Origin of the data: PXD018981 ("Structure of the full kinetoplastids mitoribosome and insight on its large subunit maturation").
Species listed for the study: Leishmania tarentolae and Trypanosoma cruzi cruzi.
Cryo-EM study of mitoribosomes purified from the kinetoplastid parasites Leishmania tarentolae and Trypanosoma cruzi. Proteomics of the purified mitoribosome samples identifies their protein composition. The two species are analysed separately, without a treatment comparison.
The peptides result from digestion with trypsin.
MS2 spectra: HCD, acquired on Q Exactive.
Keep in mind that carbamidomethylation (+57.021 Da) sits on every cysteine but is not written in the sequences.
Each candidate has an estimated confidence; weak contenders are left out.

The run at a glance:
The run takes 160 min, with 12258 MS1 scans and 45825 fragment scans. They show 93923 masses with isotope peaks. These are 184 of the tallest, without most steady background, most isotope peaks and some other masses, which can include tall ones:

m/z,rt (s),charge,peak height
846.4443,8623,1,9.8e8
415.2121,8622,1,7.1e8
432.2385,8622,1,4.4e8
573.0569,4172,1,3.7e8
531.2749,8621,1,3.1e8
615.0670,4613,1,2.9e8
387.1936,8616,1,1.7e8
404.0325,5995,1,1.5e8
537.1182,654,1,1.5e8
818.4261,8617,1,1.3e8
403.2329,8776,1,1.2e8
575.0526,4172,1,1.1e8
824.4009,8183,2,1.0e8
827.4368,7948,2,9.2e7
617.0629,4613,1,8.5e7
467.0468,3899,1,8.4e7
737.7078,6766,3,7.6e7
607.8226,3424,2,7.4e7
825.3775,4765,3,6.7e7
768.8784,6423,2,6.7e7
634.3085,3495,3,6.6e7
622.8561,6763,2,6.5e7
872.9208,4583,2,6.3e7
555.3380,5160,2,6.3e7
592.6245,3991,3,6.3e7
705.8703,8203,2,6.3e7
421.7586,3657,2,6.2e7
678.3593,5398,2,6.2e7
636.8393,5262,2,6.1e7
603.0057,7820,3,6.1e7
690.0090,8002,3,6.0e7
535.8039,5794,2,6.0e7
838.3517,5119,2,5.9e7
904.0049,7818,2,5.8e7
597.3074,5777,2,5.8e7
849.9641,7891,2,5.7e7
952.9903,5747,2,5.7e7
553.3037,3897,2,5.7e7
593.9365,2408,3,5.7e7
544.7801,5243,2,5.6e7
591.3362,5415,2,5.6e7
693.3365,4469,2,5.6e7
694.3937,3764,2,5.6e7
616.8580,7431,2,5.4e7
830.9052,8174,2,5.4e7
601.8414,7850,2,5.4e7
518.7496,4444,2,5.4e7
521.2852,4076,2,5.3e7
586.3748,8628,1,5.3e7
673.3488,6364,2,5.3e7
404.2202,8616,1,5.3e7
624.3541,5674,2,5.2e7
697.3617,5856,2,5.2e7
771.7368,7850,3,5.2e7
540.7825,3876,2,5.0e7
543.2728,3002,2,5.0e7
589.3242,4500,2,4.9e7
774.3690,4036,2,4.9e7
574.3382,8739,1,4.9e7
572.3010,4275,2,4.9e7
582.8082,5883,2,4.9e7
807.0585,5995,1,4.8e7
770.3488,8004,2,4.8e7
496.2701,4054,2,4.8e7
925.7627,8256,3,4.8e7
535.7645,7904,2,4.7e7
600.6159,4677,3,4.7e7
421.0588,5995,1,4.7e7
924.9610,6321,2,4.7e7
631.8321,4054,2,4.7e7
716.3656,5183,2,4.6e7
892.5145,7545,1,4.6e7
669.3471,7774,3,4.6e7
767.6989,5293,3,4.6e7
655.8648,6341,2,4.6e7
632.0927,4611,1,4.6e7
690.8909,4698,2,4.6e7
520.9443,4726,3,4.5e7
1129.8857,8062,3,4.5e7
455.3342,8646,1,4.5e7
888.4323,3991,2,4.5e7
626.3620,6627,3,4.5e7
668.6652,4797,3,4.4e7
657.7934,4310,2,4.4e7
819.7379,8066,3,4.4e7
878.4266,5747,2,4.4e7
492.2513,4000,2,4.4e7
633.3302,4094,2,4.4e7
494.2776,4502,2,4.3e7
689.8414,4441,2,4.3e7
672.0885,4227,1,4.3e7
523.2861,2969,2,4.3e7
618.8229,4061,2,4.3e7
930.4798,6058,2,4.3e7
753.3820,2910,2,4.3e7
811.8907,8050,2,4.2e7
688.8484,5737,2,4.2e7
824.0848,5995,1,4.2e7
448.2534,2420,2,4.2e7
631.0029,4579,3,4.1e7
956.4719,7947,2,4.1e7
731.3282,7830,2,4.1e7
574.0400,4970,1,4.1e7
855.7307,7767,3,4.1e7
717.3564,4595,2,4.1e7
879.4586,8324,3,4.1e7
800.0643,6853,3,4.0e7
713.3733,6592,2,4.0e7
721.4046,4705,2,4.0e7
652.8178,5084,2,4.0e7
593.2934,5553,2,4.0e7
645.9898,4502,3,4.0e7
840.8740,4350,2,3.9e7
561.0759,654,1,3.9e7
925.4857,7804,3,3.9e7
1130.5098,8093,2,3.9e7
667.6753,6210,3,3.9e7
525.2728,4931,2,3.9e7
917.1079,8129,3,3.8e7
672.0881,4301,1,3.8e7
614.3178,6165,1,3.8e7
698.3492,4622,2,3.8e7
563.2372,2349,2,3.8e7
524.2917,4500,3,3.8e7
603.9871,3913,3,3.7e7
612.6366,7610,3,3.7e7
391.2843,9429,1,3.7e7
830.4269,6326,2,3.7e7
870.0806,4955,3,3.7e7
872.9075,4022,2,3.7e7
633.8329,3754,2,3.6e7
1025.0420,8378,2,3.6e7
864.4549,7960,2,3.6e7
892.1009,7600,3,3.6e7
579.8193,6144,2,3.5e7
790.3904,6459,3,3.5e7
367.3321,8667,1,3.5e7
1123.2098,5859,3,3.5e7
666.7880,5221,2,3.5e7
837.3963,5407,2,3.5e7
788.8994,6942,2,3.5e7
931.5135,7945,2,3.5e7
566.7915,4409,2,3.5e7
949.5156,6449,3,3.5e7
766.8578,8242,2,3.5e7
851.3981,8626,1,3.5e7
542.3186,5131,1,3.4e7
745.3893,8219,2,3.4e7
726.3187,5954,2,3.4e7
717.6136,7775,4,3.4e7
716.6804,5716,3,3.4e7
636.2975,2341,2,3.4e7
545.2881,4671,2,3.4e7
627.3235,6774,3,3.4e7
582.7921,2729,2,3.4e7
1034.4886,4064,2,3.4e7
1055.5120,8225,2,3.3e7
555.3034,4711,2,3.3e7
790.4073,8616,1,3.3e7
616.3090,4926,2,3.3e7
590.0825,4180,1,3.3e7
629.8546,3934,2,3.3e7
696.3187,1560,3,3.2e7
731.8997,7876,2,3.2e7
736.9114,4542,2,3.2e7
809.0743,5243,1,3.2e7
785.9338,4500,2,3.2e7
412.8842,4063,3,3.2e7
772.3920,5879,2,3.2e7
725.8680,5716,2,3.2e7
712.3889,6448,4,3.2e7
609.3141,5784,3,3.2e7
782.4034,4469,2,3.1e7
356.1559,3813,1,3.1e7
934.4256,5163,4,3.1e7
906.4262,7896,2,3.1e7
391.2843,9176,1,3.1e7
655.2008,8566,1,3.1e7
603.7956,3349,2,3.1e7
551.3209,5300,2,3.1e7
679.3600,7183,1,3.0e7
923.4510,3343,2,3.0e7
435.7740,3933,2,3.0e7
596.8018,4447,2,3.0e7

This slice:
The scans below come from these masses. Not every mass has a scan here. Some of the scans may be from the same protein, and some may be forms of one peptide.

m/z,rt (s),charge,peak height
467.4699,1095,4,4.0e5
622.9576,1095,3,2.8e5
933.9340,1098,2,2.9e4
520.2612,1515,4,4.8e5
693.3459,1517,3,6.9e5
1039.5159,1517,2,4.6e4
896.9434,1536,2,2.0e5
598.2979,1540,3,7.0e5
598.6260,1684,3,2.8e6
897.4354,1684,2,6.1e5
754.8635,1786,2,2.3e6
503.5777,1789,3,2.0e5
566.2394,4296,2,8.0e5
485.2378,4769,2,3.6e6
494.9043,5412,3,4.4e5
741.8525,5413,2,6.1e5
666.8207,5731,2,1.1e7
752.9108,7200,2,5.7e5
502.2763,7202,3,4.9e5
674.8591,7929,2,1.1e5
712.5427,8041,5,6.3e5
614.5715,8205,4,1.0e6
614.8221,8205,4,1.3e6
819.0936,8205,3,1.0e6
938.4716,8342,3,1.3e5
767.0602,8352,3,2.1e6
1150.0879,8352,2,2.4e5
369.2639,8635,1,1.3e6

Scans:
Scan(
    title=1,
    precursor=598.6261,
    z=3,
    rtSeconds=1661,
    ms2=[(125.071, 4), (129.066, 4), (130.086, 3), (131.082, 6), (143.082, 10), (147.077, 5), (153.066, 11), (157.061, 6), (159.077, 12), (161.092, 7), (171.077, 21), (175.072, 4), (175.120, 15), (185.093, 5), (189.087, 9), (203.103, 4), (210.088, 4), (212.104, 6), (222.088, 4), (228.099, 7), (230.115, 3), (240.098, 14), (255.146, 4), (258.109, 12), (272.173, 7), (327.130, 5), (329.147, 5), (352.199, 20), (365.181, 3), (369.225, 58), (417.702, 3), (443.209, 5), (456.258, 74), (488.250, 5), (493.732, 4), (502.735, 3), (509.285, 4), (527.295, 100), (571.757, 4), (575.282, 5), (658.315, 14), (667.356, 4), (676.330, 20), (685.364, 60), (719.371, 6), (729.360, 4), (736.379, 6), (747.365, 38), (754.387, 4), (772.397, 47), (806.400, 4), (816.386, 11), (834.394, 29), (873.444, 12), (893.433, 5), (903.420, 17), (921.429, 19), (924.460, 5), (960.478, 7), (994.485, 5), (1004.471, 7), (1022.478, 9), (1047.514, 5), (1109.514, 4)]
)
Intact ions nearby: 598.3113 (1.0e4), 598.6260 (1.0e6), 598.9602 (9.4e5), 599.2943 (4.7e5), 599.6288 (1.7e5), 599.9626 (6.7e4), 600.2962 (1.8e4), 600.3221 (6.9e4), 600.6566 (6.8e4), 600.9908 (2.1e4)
Assignments: 175.120 is y1+ +R, 272.173 is y2+ +P, 369.225 is y3+ +P, 456.258 is y4+ +S, 527.295 is y5+ +A, 685.364 is y7+ +SA, 772.397 is y8+ +S, 873.444 is y9+ +T, 960.478 is y10+ +S, 1047.514 is y11+ +S, 488.250 is b4+, 575.282 is b5+ +S, 676.330 is b6+ +T, 747.365 is b7+ +A, 834.394 is b8+ +S, 417.702 is b8++, 921.429 is b9+ +S, 1022.478 is b10+ +T, 1109.514 is b11+ +S, 255.146 is y2-NH3+, 352.199 is y3-NH3+, 509.285 is y5-H2O+, 667.356 is y7-H2O+, 754.387 is y8-H2O+, 658.315 is b6-H2O+, 729.360 is b7-H2O+, 365.181 is b7-H2O++, 816.386 is b8-H2O+, 903.420 is b9-H2O+, 1004.471 is b10-H2O+, 502.735 is b10-H2O++, 719.371 is a7+, 806.400 is a8+, 893.433 is a9+, 994.485 is a10+, 131.082 is int(AS-CO), 143.082 is int(AA), 147.077 is int(SS-CO), 157.061 is int(SS-H2O), 159.077 is int(AS), 161.092 is int(TS-CO), 171.077 is int(TS-H2O), 175.072 is int(SS), 185.093 is int(SP), 189.087 is int(TS), 203.103 is int(TT), 212.104 is int(SAA-H2O), 230.115 is int(SAA)
Putative peptide: ERTTSTASSTSSAASPPR
Conf.: confident
Source protein: Dnaj-like protein (LtaPh_3011400, A0A640KMY6)

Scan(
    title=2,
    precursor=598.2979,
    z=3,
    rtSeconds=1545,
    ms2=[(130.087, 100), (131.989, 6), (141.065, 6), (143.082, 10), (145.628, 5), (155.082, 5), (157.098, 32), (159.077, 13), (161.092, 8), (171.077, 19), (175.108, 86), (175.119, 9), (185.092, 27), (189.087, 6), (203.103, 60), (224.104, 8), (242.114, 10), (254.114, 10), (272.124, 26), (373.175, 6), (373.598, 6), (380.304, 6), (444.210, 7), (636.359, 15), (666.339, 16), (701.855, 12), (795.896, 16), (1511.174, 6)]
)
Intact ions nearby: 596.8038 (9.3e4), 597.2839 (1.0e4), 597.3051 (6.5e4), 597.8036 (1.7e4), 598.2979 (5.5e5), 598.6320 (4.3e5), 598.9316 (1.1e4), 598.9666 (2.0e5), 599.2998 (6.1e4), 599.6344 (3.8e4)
Assignments: 175.119 is y1+ +R, 666.339 is y13++, 701.855 is y14++ +A, 795.896 is y16++ +ST, 203.103 is b2+ +TT, 636.359 is y5-NH3+, 185.092 is b2-H2O+, 272.124 is b3-H2O+, 373.175 is b4-H2O+, 444.210 is b5-H2O+, 175.108 is a2+, 141.065 is int(AS-H2O), 143.082 is int(AA), 159.077 is int(AS), 161.092 is int(TS-CO), 171.077 is int(TS-H2O), 189.087 is int(TS)
Putative peptide: TTSTASSTSSAASPPRQR
Conf.: possible
Source protein: Dnaj-like protein (LtaPh_3011400, A0A640KMY6), if the peptide is right

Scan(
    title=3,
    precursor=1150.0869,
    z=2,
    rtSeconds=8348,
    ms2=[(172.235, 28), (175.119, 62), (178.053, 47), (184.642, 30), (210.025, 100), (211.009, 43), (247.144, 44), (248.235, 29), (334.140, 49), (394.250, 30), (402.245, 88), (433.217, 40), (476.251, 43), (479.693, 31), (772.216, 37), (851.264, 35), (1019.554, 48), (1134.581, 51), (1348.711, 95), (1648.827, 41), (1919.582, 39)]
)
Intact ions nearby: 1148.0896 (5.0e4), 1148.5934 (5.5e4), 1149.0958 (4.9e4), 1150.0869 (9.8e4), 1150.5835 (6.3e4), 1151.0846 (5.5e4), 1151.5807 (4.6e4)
Assignments: 175.119 is y1+ +R, 402.245 is y3+ +VQ, 1019.554 is y8+, 1134.581 is y9+ +D, 1348.711 is y11+ +TL, 247.144 is b2+ +VF, 334.140 is int(FAD)
Putative peptide: VFADAFDGKTLDEILFDVQR
Conf.: probable
Source protein: Dnaj-like protein (LtaPh_3011400, A0A640KMY6)

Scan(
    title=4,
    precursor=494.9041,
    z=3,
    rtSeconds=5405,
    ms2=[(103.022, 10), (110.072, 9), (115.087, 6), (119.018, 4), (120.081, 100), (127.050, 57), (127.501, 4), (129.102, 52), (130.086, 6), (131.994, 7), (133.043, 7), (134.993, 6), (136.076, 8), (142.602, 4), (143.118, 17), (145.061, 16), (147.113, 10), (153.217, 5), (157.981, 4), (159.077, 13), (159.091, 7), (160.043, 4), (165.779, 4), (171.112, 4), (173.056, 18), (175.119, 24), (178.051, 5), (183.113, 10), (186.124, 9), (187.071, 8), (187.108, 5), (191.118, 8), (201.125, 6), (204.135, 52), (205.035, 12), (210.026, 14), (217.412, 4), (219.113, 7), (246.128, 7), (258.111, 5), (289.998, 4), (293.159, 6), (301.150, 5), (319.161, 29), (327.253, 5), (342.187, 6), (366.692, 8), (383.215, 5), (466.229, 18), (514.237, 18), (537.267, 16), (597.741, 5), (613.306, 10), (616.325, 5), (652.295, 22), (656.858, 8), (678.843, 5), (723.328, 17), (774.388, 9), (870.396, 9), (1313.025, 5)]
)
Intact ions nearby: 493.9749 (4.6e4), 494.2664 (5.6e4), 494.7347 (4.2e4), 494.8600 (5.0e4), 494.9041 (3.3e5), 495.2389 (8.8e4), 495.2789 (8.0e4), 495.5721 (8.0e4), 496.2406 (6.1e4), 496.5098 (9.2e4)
Assignments: 147.113 is y1+ +K, 204.135 is y2+ +G, 319.161 is y3+ +D, 466.229 is y4+ +F, 537.267 is y5+ +A, 652.295 is y6+ +D, 723.328 is y7+ +A, 870.396 is y8+ +F, 173.056 is b2+ +GD, 514.237 is b5+ +ANR, 613.306 is b6+ +V, 129.102 is y1-H2O+, 130.086 is y1-NH3+, 186.124 is y2-H2O+, 187.108 is y2-NH3+, 301.150 is y3-H2O+, 145.061 is a2+, 159.077 is int(DA-CO), 187.071 is int(DA), 191.118 is int(FA-CO), 219.113 is int(FA), 258.111 is int(ADA), 342.187 is int(ANR), 120.081 is imm F
Putative peptide: GDANRVFADAFDGK
Conf.: confident
Source protein: Dnaj-like protein (LtaPh_3011400, A0A640KMY6)

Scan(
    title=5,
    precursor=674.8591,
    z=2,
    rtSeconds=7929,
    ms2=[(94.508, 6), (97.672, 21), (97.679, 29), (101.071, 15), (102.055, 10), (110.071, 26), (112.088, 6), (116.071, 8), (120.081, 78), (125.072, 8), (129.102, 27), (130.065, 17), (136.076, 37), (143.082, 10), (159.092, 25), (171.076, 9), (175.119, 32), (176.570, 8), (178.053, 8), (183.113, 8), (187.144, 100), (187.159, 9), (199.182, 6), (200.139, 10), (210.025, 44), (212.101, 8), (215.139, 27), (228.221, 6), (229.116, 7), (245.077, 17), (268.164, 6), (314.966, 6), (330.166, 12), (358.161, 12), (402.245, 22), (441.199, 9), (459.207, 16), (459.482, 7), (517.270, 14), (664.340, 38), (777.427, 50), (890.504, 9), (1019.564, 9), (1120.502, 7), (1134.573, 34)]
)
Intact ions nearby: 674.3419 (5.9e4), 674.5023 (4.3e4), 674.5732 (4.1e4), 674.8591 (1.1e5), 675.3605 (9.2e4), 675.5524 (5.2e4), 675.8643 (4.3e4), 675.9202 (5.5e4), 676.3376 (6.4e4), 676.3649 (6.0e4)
Compared with scan 3, this peptide measures about 950.46 Da lighter. The peaks in common include scan 3's y1+, y3+, y8+ and y9+.
Assignments: 175.119 is y1+ +R, 402.245 is y3+ +VQ, 517.270 is y4+ +D, 664.340 is y5+ +F, 777.427 is y6+ +L, 890.504 is y7+ +I, 1019.564 is y8+ +E, 1134.573 is y9+ +D, 215.139 is b2+ +TL, 330.166 is b3+ +D, 459.207 is b4+ +E, 441.199 is b4-H2O+, 187.144 is a2+, 229.116 is int(LD), 245.077 is int(DE), 358.161 is int(LDE), 101.071 is imm Q, 102.055 is imm E, 120.081 is imm F
Putative peptide: TLDEILFDVQR
Conf.: confident
Source protein: Dnaj-like protein (LtaPh_3011400, A0A640KMY6)

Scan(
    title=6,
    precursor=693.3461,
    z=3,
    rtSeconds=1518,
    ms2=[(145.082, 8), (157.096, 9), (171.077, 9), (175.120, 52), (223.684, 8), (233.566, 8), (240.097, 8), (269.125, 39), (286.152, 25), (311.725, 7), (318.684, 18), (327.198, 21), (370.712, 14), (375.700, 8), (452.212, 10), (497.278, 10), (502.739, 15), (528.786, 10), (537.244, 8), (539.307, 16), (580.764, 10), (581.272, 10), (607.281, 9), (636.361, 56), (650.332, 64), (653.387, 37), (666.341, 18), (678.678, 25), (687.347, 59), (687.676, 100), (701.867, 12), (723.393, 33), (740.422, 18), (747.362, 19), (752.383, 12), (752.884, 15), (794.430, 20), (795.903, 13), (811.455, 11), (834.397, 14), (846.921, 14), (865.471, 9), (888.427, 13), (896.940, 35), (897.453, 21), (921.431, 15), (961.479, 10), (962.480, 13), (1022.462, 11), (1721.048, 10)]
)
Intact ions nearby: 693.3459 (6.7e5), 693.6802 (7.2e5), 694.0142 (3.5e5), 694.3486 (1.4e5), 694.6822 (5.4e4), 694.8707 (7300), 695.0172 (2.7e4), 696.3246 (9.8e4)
Relative to scan 1, the neutral mass is about 284.16 Da heavier. Shared peaks include that scan's b7+, b8+, b9+, b10+ and y1+. Moved by the same mass: that scan's y3+ to 653.387 (y5+ here), y4+ to 740.422 (y6+ here), y5+ to 811.455 (y7+ here).
Assignments: 175.120 is y1+ +R, 653.387 is y5+, 327.198 is y5++, 740.422 is y6+ +S, 370.712 is y6++, 811.455 is y7+ +A, 528.786 is y10++ +SSA, 666.341 is y13++ +SST, 701.867 is y14++ +A, 752.383 is y15++ +T, 795.903 is y16++ +S, 896.940 is y18++ +TT, 650.332 is y19+++ +R, 286.152 is b2+ +ER, 747.362 is b7+, 834.397 is b8+ +S, 921.431 is b9+ +S, 1022.462 is b10+ +T, 888.427 is b18++, 539.307 is y4-NH3+, 636.361 is y5-NH3+, 318.684 is y5-NH3++, 723.393 is y6-NH3+, 794.430 is y7-NH3+, 865.471 is y8-NH3+, 269.125 is b2-NH3+, 452.212 is b9-H2O++, 502.739 is b10-H2O++, 687.347 is prec-H2O+++, 687.676 is prec-NH3+++, 752.884 is y15++ 13C
Putative peptide: ERTTSTASSTSSAASPPRQR
Conf.: confident
Source protein: Dnaj-like protein (LtaPh_3011400, A0A640KMY6)

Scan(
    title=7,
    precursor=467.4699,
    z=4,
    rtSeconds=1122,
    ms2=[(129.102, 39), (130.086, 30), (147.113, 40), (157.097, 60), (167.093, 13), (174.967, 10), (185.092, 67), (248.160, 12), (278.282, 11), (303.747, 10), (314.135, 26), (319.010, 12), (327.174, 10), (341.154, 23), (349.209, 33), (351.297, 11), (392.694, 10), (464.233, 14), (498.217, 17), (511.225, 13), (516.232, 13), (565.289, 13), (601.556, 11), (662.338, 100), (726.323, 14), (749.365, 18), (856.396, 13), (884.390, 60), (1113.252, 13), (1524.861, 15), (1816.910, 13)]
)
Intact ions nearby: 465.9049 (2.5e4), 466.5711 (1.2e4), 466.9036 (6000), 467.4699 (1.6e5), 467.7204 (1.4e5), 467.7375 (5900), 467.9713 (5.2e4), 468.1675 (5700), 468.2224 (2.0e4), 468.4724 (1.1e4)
Assignments: 147.113 is y1+ +K, 248.160 is y2+ +T, 349.209 is y3+ +T, 464.233 is y4+ +D, 565.289 is y5+ +T, 662.338 is y6+ +P, 749.365 is y7+ +S, 726.323 is b6+, 884.390 is b8+ +TG, 511.225 is b9++ +H, 341.154 is b9+++, 129.102 is y1-H2O+, 130.086 is y1-NH3+, 856.396 is y16-H2O++, 157.097 is int(PS-CO), 185.092 is int(PS), 314.135 is int(PTD), 498.217 is int(PSPTD), 516.232 is int(PTDTT)
Putative peptide: HTRESDTGHPSPTDTTK
Conf.: confident
Source protein: Dnaj-like protein (LtaPh_3011400, A0A640KMY6)

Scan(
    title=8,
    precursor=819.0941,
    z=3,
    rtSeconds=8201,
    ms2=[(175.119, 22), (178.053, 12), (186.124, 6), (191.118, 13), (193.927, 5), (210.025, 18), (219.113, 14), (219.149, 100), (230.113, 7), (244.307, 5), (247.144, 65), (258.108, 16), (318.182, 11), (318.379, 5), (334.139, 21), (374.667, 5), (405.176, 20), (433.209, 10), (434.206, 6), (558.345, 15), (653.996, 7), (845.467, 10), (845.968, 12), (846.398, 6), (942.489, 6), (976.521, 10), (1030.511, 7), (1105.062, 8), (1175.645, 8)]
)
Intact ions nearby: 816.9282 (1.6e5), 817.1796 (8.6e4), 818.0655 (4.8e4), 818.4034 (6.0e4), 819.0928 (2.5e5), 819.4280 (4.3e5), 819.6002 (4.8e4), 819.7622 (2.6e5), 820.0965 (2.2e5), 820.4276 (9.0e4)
Compared with scan 3, the neutral mass is about 156.10 Da heavier. The peaks in common include scan 3's b2+ and y1+. Moved by the same mass: that scan's y3+ to 558.345 (y4+ here), y8+ to 1175.645 (y9+ here).
Assignments: 175.119 is y1+ +R, 558.345 is y4+ +VQR, 1175.645 is y9+, 845.467 is y14++, 976.521 is y16++ +FD, 1105.062 is y19++ +ADA, 247.144 is b2+ +VF, 318.182 is b3+ +A, 433.209 is b4+ +D, 219.149 is a2+, 186.124 is int(GK), 191.118 is int(FA-CO), 219.113 is int(FA), 258.108 is int(ADA), 334.139 is int(FAD), 405.176 is int(FADA), 845.968 is y14++ 13C
Putative peptide: VFADAFDGKTLDEILFDVQRR
Conf.: probable
Source protein: Dnaj-like protein (LtaPh_3011400, A0A640KMY6)

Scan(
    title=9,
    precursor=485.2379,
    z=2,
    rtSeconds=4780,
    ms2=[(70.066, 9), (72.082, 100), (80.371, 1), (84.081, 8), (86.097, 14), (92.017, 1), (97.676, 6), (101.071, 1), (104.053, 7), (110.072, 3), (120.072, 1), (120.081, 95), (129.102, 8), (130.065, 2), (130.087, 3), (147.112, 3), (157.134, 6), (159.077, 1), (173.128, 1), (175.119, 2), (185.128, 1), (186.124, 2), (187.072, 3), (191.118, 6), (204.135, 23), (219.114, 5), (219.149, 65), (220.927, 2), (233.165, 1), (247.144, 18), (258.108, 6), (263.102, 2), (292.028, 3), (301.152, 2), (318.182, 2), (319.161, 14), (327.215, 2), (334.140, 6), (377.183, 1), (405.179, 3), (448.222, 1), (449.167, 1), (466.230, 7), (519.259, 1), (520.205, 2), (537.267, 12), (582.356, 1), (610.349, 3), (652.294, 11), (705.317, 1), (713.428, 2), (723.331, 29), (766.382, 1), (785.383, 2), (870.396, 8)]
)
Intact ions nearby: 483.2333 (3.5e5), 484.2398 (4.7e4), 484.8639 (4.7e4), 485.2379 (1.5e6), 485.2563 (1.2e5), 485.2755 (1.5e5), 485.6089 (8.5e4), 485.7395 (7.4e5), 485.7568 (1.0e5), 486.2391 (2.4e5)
Relative to scan 4, this peptide measures about 513.23 Da lighter. The peaks in common include that scan's y1+, y2+, y3+, y4+, y5+, y6+, y7+ and y8+.
Assignments: 147.112 is y1+ +K, 204.135 is y2+ +G, 319.161 is y3+ +D, 466.230 is y4+ +F, 537.267 is y5+ +A, 652.294 is y6+ +D, 723.331 is y7+ +A, 870.396 is y8+ +F, 247.144 is b2+ +VF, 318.182 is b3+ +A, 129.102 is y1-H2O+, 130.087 is y1-NH3+, 186.124 is y2-H2O+, 301.152 is y3-H2O+, 448.222 is y4-H2O+, 519.259 is y5-H2O+, 705.317 is y7-H2O+, 219.149 is a2+, 159.077 is int(AD-CO), 187.072 is int(AD), 191.118 is int(FA-CO), 219.114 is int(FA), 258.108 is int(ADA), 263.102 is int(FD), 334.140 is int(FAD), 405.179 is int(FADA), 449.167 is int(DAFD), 72.082 is imm V, 84.081 is imm K-NH3, 120.081 is imm F
Putative peptide: VFADAFDGK
Conf.: confident
Source protein: Dnaj-like protein (LtaPh_3011400, A0A640KMY6)

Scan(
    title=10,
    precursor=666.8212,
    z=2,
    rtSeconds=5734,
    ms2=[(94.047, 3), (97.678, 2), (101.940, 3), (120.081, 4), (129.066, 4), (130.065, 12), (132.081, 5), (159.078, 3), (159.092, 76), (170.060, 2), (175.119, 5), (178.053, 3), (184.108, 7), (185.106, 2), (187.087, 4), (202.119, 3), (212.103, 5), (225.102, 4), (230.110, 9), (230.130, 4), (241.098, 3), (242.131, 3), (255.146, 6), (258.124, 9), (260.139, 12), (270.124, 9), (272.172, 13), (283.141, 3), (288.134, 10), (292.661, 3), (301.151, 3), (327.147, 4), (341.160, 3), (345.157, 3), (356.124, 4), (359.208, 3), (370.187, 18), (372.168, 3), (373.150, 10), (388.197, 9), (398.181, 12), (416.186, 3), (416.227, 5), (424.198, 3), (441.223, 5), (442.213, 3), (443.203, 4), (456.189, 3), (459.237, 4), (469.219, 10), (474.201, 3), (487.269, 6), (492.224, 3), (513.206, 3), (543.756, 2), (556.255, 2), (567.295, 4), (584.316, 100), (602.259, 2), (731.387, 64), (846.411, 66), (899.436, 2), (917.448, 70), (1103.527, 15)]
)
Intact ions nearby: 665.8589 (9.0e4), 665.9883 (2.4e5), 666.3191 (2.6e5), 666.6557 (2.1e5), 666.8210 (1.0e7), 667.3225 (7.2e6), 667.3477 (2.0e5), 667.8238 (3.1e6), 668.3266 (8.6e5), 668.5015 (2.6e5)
Assignments: 175.119 is y1+ +R, 272.172 is y2+ +P, 359.208 is y3+ +S, 416.227 is y4+ +G, 487.269 is y5+ +A, 584.316 is y6+ +P, 292.661 is y6++, 731.387 is y7+ +F, 846.411 is y8+ +D, 917.448 is y9+ +A, 1103.527 is y10+ +W, 129.066 is b2+ +AG, 230.110 is b3+ +T, 602.259 is b6+ +WAD, 255.146 is y2-NH3+, 567.295 is y6-NH3+, 899.436 is y9-H2O+, 543.756 is y10-NH3++, 212.103 is b3-H2O+, 398.181 is b4-H2O+, 469.219 is b5-H2O+, 202.119 is a3+, 159.078 is int(GT), 230.130 is int(WA-CO), 258.124 is int(WA), 260.139 is int(TW-CO), 270.124 is int(TW-H2O), 288.134 is int(TW), 327.147 is int(GTW-H2O), 345.157 is int(GTW), 373.150 is int(WAD), 474.201 is int(TWAD), 120.081 is imm F, 159.092 is imm W
Putative peptide: AGTWADFPAGSPR
Conf.: confident
Source protein: Dnaj-like protein (LtaPh_3011400, A0A640KMY6)

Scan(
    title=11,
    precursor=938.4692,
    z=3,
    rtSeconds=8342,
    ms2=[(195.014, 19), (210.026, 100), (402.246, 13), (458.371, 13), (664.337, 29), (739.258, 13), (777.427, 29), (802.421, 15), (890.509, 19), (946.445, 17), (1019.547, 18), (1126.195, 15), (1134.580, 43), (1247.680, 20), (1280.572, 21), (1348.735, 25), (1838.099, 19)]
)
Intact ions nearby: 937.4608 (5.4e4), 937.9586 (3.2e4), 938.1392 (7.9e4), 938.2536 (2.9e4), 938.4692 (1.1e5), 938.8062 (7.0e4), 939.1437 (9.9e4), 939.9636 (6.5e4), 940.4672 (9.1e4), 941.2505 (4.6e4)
Assignments: 402.246 is y3+ +VQR, 664.337 is y5+ +FD, 777.427 is y6+ +L, 890.509 is y7+ +I, 1019.547 is y8+ +E, 1134.580 is y9+ +D, 1247.680 is y10+ +L, 1348.735 is y11+ +T, 946.445 is b9+
Putative peptide: GDANRVFADAFDGKTLDEILFDVQR isolated at M+1
Conf.: probable
Source protein: Dnaj-like protein (LtaPh_3011400, A0A640KMY6)

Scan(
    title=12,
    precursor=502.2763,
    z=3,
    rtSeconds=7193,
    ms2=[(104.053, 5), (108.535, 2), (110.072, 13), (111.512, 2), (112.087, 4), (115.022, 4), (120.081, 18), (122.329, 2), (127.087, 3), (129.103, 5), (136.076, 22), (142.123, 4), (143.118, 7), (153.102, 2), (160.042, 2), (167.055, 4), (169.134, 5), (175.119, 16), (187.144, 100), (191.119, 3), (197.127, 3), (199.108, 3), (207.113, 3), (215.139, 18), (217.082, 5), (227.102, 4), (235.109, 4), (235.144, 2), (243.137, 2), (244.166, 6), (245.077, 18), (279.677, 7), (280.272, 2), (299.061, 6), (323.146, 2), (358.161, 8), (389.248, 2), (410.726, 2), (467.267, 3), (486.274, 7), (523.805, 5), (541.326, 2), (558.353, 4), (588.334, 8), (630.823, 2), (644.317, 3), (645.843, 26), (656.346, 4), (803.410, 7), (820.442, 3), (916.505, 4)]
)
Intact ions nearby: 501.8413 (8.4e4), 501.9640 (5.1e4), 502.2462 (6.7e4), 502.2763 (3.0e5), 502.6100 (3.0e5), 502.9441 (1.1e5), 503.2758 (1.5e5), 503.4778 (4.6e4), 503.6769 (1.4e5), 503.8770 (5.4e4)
Against scan 5, the neutral mass is about 156.10 Da heavier. Recurring here: that scan's b2+ and y1+. Moved by the same mass: scan 5's y3+ to 558.353 (y4+ here), y5+ to 820.442 (y6+ here).
Assignments: 175.119 is y1+ +R, 558.353 is y4+ +VQR, 279.677 is y4++, 820.442 is y6+ +FD, 410.726 is y6++, 467.267 is y7++ +L, 523.805 is y8++ +I, 588.334 is y9++ +E, 645.843 is y10++ +D, 215.139 is b2+ +TL, 541.326 is y4-NH3+, 656.346 is y5-NH3+, 803.410 is y6-NH3+, 916.505 is y7-NH3+, 197.127 is b2-H2O+, 187.144 is a2+, 217.082 is int(DE-CO), 245.077 is int(DE), 358.161 is int(LDE), 112.087 is imm R-NH3, 120.081 is imm F
Putative peptide: TLDEILFDVQRR
Conf.: confident
Source protein: Dnaj-like protein (LtaPh_3011400, A0A640KMY6)

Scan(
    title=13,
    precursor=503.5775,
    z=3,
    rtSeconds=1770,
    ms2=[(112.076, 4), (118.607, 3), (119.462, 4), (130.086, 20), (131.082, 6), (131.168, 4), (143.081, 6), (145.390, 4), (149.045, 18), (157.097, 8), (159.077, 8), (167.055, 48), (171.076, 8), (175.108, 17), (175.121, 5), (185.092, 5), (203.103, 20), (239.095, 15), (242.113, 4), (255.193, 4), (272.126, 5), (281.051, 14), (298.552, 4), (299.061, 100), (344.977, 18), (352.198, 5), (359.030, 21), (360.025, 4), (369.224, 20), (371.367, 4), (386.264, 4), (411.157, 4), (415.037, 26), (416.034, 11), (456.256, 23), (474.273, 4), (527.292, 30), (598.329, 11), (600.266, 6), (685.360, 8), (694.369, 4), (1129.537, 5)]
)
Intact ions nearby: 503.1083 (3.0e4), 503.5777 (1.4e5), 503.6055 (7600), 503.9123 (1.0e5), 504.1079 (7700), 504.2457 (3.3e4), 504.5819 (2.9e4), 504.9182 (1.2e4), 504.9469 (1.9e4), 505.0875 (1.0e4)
Compared with scan 1, this peptide measures about 285.15 Da lighter. Recurring here: scan 1's y1+, y3+, y4+, y5+ and y7+. Moved by the same mass: that scan's b4+ to 203.103 (b2+ here).
Assignments: 175.121 is y1+ +R, 369.224 is y3+ +PP, 456.256 is y4+ +S, 527.292 is y5+ +A, 598.329 is y6+ +A, 685.360 is y7+ +S, 203.103 is b2+ +TT, 352.198 is y3-NH3+, 185.092 is b2-H2O+, 272.126 is b3-H2O+, 175.108 is a2+
Putative peptide: TTSTASSTSSAASPPR
Conf.: probable
Source protein: Dnaj-like protein (LtaPh_3011400, A0A640KMY6)

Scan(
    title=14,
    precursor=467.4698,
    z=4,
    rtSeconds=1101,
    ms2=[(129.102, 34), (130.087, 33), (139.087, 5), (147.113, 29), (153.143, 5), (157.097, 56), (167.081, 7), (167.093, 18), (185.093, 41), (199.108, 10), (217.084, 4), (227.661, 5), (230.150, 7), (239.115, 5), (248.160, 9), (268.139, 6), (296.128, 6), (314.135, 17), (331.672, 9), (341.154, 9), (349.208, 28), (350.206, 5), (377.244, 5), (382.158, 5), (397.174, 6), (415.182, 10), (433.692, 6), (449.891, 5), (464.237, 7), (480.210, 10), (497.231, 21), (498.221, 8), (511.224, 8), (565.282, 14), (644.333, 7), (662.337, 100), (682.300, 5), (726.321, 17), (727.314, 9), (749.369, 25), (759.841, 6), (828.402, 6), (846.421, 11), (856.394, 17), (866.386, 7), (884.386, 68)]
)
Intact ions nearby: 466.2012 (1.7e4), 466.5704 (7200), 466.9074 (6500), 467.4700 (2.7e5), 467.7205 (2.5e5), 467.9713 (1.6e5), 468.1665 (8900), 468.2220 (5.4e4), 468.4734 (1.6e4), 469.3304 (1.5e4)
The same precursor as scan 7 and at about the same time. Recurring here: that scan's b9+++, y1+, y2+, y3+, y4+, y5+, y6+ and y7+.
Assignments: 147.113 is y1+ +K, 248.160 is y2+ +T, 349.208 is y3+ +T, 464.237 is y4+ +D, 565.282 is y5+ +T, 662.337 is y6+ +P, 331.672 is y6++, 749.369 is y7+ +S, 846.421 is y8+ +P, 239.115 is b2+ +HT, 726.321 is b6+, 884.386 is b8+ +TG, 511.224 is b9++ +H, 341.154 is b9+++, 759.841 is b14++, 129.102 is y1-H2O+, 130.087 is y1-NH3+, 230.150 is y2-H2O+, 644.333 is y6-H2O+, 856.394 is y16-H2O++, 433.692 is b8-H2O++, 157.097 is int(PS-CO), 167.081 is int(PS-H2O), 185.093 is int(PS), 199.108 is int(PT), 217.084 is int(ES), 314.135 is int(PTD), 415.182 is int(PTDT), 498.221 is int(PSPTD)
Putative peptide: HTRESDTGHPSPTDTTK
Conf.: confident
Source protein: Dnaj-like protein (LtaPh_3011400, A0A640KMY6)

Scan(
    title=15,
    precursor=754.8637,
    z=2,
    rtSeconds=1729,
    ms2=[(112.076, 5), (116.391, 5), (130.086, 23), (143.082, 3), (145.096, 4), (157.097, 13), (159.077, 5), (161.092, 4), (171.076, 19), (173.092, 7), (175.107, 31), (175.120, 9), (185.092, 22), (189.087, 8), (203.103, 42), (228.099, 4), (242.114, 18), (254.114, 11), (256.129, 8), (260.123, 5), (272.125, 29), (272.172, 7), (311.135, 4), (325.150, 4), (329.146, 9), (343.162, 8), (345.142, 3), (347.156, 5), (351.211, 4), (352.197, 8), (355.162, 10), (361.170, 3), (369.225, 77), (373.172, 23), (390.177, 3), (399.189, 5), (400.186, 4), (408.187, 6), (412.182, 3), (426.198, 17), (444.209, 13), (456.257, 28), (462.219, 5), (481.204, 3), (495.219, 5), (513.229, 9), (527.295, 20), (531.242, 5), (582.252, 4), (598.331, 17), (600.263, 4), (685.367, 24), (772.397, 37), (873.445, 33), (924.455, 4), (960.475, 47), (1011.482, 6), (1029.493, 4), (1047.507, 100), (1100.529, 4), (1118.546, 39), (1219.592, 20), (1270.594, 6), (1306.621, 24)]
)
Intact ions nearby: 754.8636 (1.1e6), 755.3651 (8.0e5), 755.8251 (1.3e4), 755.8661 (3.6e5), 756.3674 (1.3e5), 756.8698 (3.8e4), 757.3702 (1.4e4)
Same neutral mass as scan 13, in a different charge state. Recurring here: that scan's b2+, y1+, y3+, y4+, y5+, y6+ and y7+.
Assignments: 175.120 is y1+ +R, 272.172 is y2+ +P, 369.225 is y3+ +P, 456.257 is y4+ +S, 527.295 is y5+ +A, 598.331 is y6+ +A, 685.367 is y7+ +S, 772.397 is y8+ +S, 873.445 is y9+ +T, 960.475 is y10+ +S, 1047.507 is y11+ +S, 1118.546 is y12+ +A, 1219.592 is y13+ +T, 1306.621 is y14+ +S, 203.103 is b2+ +TT, 462.219 is b5+ +STA, 351.211 is y3-H2O+, 352.197 is y3-NH3+, 1029.493 is y11-H2O+, 1100.529 is y12-H2O+, 185.092 is b2-H2O+, 272.125 is b3-H2O+, 373.172 is b4-H2O+, 444.209 is b5-H2O+, 531.242 is b6-H2O+, 175.107 is a2+, 143.082 is int(AA), 145.096 is int(TA-CO), 159.077 is int(AS), 161.092 is int(TS-CO), 171.076 is int(TS-H2O), 173.092 is int(TA), 189.087 is int(TS), 242.114 is int(STA-H2O), 256.129 is int(ASP), 260.123 is int(STA), 347.156 is int(STAS), 361.170 is int(TSTA)
Putative peptide: TTSTASSTSSAASPPR
Conf.: confident
Source protein: Dnaj-like protein (LtaPh_3011400, A0A640KMY6)

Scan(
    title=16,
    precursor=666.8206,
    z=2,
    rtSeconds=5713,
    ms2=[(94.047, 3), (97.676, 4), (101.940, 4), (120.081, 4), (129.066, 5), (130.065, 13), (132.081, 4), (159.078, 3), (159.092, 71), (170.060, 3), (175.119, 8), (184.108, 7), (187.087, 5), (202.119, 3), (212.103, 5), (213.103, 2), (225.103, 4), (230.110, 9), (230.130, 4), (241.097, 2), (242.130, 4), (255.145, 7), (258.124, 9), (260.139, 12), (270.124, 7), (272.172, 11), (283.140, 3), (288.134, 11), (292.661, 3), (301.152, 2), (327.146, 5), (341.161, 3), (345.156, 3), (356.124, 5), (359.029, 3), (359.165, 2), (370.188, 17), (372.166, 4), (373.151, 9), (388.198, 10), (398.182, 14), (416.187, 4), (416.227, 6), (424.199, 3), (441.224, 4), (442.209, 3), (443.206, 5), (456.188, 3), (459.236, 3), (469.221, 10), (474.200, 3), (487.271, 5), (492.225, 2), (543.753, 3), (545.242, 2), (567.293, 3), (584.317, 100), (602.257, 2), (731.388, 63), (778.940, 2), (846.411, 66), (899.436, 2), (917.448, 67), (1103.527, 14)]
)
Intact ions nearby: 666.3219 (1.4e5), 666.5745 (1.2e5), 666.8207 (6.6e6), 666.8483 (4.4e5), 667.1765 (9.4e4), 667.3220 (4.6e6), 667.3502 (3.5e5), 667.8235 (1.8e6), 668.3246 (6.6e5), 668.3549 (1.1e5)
Same precursor as scan 10 and at about the same time. The peaks in common include scan 10's y2+, y4+, y6+, y6++, y7+, y8+, y9+ and y10+.
Assignments: 175.119 is y1+ +R, 272.172 is y2+ +P, 416.227 is y4+ +GS, 584.317 is y6+ +PA, 292.661 is y6++, 731.388 is y7+ +F, 846.411 is y8+ +D, 917.448 is y9+ +A, 1103.527 is y10+ +W, 129.066 is b2+ +AG, 230.110 is b3+ +T, 602.257 is b6+ +WAD, 255.145 is y2-NH3+, 567.293 is y6-NH3+, 899.436 is y9-H2O+, 543.753 is y10-NH3++, 212.103 is b3-H2O+, 398.182 is b4-H2O+, 469.221 is b5-H2O+, 202.119 is a3+, 159.078 is int(GT), 230.130 is int(WA-CO), 258.124 is int(WA), 260.139 is int(TW-CO), 270.124 is int(TW-H2O), 288.134 is int(TW), 327.146 is int(GTW-H2O), 345.156 is int(GTW), 373.151 is int(WAD), 474.200 is int(TWAD), 120.081 is imm F, 159.092 is imm W
Putative peptide: AGTWADFPAGSPR
Conf.: confident
Source protein: Dnaj-like protein (LtaPh_3011400, A0A640KMY6)

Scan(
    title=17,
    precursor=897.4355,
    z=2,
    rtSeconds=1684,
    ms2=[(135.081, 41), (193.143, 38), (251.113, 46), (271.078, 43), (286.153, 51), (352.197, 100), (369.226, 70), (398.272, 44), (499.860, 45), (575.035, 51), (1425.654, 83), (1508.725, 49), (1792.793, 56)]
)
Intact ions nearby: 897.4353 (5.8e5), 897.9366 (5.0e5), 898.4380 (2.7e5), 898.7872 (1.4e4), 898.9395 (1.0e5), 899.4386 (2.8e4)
Assignments: 369.226 is y3+ +PPR, 1508.725 is y16+, 286.153 is b2+ +ER, 1425.654 is b15+, 352.197 is y3-NH3+
Putative peptide: ERTTSTASSTSSAASPPR
Conf.: possible
Source protein: Dnaj-like protein (LtaPh_3011400, A0A640KMY6), if the peptide is right

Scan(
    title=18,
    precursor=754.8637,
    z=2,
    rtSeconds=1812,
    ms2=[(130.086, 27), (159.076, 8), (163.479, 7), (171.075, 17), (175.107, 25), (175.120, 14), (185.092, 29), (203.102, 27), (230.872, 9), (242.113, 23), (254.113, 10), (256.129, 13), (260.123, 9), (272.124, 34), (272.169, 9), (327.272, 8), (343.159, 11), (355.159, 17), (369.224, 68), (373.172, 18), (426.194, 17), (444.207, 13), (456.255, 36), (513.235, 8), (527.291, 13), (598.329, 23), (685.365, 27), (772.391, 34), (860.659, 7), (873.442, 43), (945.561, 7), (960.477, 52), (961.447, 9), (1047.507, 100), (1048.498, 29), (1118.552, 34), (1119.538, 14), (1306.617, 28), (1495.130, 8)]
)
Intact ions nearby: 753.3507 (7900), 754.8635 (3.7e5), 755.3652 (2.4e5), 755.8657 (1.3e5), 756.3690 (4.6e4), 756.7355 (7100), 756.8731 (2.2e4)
Same precursor as scan 15. The peaks in common include that scan's y6+, y7+, y8+, y9+, y10+, y11+, y12+ and y14+.
Assignments: 175.120 is y1+ +R, 272.169 is y2+ +P, 369.224 is y3+ +P, 456.255 is y4+ +S, 527.291 is y5+ +A, 598.329 is y6+ +A, 685.365 is y7+ +S, 772.391 is y8+ +S, 873.442 is y9+ +T, 960.477 is y10+ +S, 1047.507 is y11+ +S, 1118.552 is y12+ +A, 1306.617 is y14+ +ST, 203.102 is b2+ +TT, 185.092 is b2-H2O+, 272.124 is b3-H2O+, 373.172 is b4-H2O+, 444.207 is b5-H2O+, 175.107 is a2+, 159.076 is int(AS), 242.113 is int(STA-H2O), 256.129 is int(ASP), 260.123 is int(STA)
Putative peptide: TTSTASSTSSAASPPR
Conf.: confident
Source protein: Dnaj-like protein (LtaPh_3011400, A0A640KMY6)

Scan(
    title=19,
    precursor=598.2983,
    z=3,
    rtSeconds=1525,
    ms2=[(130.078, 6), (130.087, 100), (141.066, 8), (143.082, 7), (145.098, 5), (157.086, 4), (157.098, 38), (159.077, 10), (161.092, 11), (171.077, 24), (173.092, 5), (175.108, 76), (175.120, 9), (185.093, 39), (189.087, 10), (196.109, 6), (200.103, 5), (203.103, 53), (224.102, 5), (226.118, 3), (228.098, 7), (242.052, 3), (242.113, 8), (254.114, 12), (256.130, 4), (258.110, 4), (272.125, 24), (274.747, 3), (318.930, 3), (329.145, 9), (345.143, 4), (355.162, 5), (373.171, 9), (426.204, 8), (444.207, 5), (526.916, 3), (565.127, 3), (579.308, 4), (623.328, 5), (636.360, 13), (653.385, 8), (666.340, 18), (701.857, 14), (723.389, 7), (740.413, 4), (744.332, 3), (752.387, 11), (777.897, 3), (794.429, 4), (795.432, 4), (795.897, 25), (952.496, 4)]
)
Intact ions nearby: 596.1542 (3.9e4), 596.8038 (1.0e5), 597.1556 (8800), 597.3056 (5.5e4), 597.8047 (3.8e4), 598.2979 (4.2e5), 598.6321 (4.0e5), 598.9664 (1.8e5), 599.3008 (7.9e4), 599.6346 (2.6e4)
Against scan 15, the neutral mass is about 284.16 Da heavier. Recurring here: that scan's b2+ and y1+. Shifted by that mass: that scan's y3+ to 653.385 (y5+ here), y4+ to 740.413 (y6+ here).
Assignments: 175.120 is y1+ +R, 653.385 is y5+, 740.413 is y6+ +S, 579.308 is y11++, 666.340 is y13++ +SS, 701.857 is y14++ +A, 752.387 is y15++ +T, 795.897 is y16++ +S, 203.103 is b2+ +TT, 636.360 is y5-NH3+, 723.389 is y6-NH3+, 794.429 is y7-NH3+, 952.496 is y9-NH3+, 185.093 is b2-H2O+, 272.125 is b3-H2O+, 373.171 is b4-H2O+, 444.207 is b5-H2O+, 175.108 is a2+, 141.066 is int(AS-H2O), 143.082 is int(AA), 145.098 is int(TA-CO), 159.077 is int(AS), 161.092 is int(TS-CO), 171.077 is int(TS-H2O), 173.092 is int(TA), 189.087 is int(TS), 256.130 is int(ASP)
Putative peptide: TTSTASSTSSAASPPRQR
Conf.: probable
Source protein: Dnaj-like protein (LtaPh_3011400, A0A640KMY6)

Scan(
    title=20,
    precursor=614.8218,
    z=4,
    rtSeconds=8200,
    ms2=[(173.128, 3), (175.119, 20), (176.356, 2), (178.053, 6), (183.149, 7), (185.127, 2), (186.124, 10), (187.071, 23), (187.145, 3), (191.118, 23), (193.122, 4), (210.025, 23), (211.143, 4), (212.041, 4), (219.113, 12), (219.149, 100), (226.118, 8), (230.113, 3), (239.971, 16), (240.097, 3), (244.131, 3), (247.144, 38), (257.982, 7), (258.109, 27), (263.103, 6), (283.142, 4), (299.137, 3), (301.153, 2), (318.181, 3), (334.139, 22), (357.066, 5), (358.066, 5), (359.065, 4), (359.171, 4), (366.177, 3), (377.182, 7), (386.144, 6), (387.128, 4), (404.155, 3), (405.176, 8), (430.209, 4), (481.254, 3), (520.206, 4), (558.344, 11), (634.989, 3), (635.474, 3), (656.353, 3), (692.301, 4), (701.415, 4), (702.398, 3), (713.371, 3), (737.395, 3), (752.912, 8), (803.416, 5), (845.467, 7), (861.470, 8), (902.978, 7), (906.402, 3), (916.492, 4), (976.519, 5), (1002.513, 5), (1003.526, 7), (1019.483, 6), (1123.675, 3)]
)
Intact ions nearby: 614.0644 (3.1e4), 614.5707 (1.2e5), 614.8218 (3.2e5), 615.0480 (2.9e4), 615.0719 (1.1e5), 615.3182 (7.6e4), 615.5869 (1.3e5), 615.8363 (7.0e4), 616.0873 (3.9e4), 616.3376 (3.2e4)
Assignments: 175.119 is y1+ +R, 558.344 is y4+ +VQR, 702.398 is y11++, 752.912 is y12++ +T, 845.467 is y14++ +GK, 902.978 is y15++ +D, 976.519 is y16++ +F, 713.371 is y18+++ +DA, 247.144 is b2+ +VF, 318.181 is b3+ +A, 656.353 is y5-NH3+, 803.416 is y6-NH3+, 916.492 is y7-NH3+, 1003.526 is y17-NH3++, 219.149 is a2+, 258.109 is int(ADA), 301.153 is int(DGK), 334.139 is int(FAD), 405.176 is int(FADA)
Putative peptide: VFADAFDGKTLDEILFDVQRR isolated at M+1
Conf.: probable
Source protein: Dnaj-like protein (LtaPh_3011400, A0A640KMY6)

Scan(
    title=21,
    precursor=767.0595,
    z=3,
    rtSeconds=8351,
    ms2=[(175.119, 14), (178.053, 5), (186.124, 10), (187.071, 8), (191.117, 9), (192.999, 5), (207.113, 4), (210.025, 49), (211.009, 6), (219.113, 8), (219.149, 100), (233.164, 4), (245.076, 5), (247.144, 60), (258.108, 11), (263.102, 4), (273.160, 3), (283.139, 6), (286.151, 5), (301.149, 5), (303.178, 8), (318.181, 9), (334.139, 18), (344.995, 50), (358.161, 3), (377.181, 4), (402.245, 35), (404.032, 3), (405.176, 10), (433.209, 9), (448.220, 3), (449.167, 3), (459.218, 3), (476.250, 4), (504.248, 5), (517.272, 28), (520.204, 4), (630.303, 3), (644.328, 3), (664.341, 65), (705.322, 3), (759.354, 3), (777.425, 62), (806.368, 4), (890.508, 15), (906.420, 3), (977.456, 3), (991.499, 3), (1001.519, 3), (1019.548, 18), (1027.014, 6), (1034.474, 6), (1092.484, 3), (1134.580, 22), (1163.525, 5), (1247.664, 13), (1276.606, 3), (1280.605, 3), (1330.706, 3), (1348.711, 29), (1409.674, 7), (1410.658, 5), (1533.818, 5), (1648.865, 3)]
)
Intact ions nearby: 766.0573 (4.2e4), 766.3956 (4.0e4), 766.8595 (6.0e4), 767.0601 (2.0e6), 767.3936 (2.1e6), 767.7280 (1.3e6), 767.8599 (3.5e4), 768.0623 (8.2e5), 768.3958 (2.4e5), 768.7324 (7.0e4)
Same neutral mass as scan 3, at another charge and at about the same time. Recurring here: scan 3's b2+, y1+, y3+, y8+, y9+ and y11+.
Assignments: 175.119 is y1+ +R, 303.178 is y2+ +Q, 402.245 is y3+ +V, 517.272 is y4+ +D, 664.341 is y5+ +F, 777.425 is y6+ +L, 890.508 is y7+ +I, 1019.548 is y8+ +E, 1134.580 is y9+ +D, 1247.664 is y10+ +L, 1348.711 is y11+ +T, 1533.818 is y13+ +GK, 1648.865 is y14+ +D, 991.499 is y17++ +DAF, 1027.014 is y18++ +A, 247.144 is b2+ +VF, 318.181 is b3+ +A, 433.209 is b4+ +D, 504.248 is b5+ +A, 1280.605 is b12+, 286.151 is y2-NH3+, 1330.706 is y11-H2O+, 219.149 is a2+, 476.250 is a5+, 186.124 is int(GK), 187.071 is int(AD), 191.117 is int(FA-CO), 219.113 is int(FA), 245.076 is int(DE), 258.108 is int(ADA), 263.102 is int(FD), 301.149 is int(DGK), 334.139 is int(FAD), 358.161 is int(LDE), 405.176 is int(FADA), 448.220 is int(FDGK), 449.167 is int(DAFD)
Putative peptide: VFADAFDGKTLDEILFDVQR
Conf.: confident
Source protein: Dnaj-like protein (LtaPh_3011400, A0A640KMY6)

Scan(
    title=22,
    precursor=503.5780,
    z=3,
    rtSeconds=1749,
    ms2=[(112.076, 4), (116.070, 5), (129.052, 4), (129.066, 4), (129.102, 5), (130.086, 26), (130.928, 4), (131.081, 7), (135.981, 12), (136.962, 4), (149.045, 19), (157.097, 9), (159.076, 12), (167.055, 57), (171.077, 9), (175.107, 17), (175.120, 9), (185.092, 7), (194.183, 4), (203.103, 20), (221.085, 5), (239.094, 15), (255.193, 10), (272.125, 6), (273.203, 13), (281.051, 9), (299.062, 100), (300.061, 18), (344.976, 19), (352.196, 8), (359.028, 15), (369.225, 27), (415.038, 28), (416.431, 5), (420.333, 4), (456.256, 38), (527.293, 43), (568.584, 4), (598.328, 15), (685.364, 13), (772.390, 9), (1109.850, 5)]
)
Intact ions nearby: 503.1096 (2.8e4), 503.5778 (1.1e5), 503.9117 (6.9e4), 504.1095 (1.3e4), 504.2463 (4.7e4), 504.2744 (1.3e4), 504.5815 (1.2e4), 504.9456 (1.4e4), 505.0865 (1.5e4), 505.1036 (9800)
Same neutral mass as scan 15, at another charge and at about the same time. Recurring here: scan 15's b2+, y1+, y3+, y4+, y5+, y6+, y7+ and y8+.
Assignments: 175.120 is y1+ +R, 369.225 is y3+ +PP, 456.256 is y4+ +S, 527.293 is y5+ +A, 598.328 is y6+ +A, 685.364 is y7+ +S, 772.390 is y8+ +S, 203.103 is b2+ +TT, 352.196 is y3-NH3+, 185.092 is b2-H2O+, 272.125 is b3-H2O+, 175.107 is a2+
Putative peptide: TTSTASSTSSAASPPR
Conf.: confident
Source protein: Dnaj-like protein (LtaPh_3011400, A0A640KMY6)

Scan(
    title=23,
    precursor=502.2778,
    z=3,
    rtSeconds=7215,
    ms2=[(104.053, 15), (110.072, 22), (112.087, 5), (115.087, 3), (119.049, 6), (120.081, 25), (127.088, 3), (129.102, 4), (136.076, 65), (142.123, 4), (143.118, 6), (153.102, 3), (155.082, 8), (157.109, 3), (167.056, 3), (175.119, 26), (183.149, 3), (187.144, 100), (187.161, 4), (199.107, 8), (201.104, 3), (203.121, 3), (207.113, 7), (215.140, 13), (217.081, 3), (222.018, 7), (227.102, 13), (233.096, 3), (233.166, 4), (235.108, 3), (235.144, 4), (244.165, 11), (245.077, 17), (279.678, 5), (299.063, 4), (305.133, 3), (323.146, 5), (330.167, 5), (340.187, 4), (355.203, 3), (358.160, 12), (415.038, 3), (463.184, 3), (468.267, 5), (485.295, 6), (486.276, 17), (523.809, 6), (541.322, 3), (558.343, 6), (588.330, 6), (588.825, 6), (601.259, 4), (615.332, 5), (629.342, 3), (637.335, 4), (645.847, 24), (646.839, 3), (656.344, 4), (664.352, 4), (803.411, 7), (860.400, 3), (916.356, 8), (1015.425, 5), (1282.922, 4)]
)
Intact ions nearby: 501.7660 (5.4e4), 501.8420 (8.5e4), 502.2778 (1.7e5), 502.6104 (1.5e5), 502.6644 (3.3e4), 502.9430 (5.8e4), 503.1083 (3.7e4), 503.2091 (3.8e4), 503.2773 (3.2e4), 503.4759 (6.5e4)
Same precursor as scan 12 and at about the same time. Shared peaks include scan 12's b2+, y1+, y4+, y4++, y8++, y9++ and y10++.
Assignments: 175.119 is y1+ +R, 558.343 is y4+ +VQR, 279.678 is y4++, 523.809 is y8++, 588.330 is y9++ +E, 645.847 is y10++ +D, 215.140 is b2+ +TL, 330.167 is b3+ +D, 157.109 is y1-H2O+, 541.322 is y4-NH3+, 656.344 is y5-NH3+, 803.411 is y6-NH3+, 637.335 is y10-NH3++, 187.144 is a2+, 358.160 is int(LDE), 112.087 is imm R-NH3, 120.081 is imm F
Putative peptide: TLDEILFDVQRR
Conf.: probable
Source protein: Dnaj-like protein (LtaPh_3011400, A0A640KMY6)

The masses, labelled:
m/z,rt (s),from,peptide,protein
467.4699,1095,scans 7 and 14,HTRESDTGHPSPTDTTK,Dnaj-like protein (A0A640KMY6)
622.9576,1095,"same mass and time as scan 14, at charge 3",HTRESDTGHPSPTDTTK,Dnaj-like protein (A0A640KMY6)
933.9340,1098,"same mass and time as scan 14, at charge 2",HTRESDTGHPSPTDTTK,Dnaj-like protein (A0A640KMY6)
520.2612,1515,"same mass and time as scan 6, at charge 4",ERTTSTASSTSSAASPPRQR,Dnaj-like protein (A0A640KMY6)
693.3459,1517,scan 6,ERTTSTASSTSSAASPPRQR,Dnaj-like protein (A0A640KMY6)
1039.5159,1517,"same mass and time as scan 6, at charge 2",ERTTSTASSTSSAASPPRQR,Dnaj-like protein (A0A640KMY6)
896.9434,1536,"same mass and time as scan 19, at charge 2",TTSTASSTSSAASPPRQR,Dnaj-like protein (A0A640KMY6)
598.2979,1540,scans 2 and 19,TTSTASSTSSAASPPRQR,Dnaj-like protein (A0A640KMY6)
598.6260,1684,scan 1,ERTTSTASSTSSAASPPR,Dnaj-like protein (A0A640KMY6)
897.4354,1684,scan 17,ERTTSTASSTSSAASPPR (uncertain),"Dnaj-like protein (A0A640KMY6), if the peptide is right"
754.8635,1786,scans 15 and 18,TTSTASSTSSAASPPR,Dnaj-like protein (A0A640KMY6)
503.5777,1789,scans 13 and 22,TTSTASSTSSAASPPR,Dnaj-like protein (A0A640KMY6)
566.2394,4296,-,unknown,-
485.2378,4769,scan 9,VFADAFDGK,Dnaj-like protein (A0A640KMY6)
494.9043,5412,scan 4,GDANRVFADAFDGK,Dnaj-like protein (A0A640KMY6)
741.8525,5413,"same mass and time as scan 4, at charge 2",GDANRVFADAFDGK,Dnaj-like protein (A0A640KMY6)
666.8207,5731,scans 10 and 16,AGTWADFPAGSPR,Dnaj-like protein (A0A640KMY6)
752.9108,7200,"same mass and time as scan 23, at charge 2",TLDEILFDVQRR,Dnaj-like protein (A0A640KMY6)
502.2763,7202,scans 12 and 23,TLDEILFDVQRR,Dnaj-like protein (A0A640KMY6)
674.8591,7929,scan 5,TLDEILFDVQR,Dnaj-like protein (A0A640KMY6)
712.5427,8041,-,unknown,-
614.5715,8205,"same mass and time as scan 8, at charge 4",VFADAFDGKTLDEILFDVQRR,Dnaj-like protein (A0A640KMY6)
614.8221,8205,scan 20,VFADAFDGKTLDEILFDVQRR isolated at M+1,Dnaj-like protein (A0A640KMY6)
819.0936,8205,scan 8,VFADAFDGKTLDEILFDVQRR,Dnaj-like protein (A0A640KMY6)
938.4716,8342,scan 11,GDANRVFADAFDGKTLDEILFDVQR isolated at M+1,Dnaj-like protein (A0A640KMY6)
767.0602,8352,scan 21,VFADAFDGKTLDEILFDVQR,Dnaj-like protein (A0A640KMY6)
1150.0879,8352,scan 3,VFADAFDGKTLDEILFDVQR,Dnaj-like protein (A0A640KMY6)
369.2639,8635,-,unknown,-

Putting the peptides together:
- Scans 1, 3, 4, 5, 6, 7, 8, 9, 10, 11, 12, 13, 14, 15, 16, 18, 19, 20, 21, 22 and 23: 13 peptides of Dnaj-like protein (LtaPh_3011400, A0A640KMY6). These scans cover residues 163-175, 185-204, 213-238 and 253-269 of its 431 residues. Scans 2 and 17 may belong here too.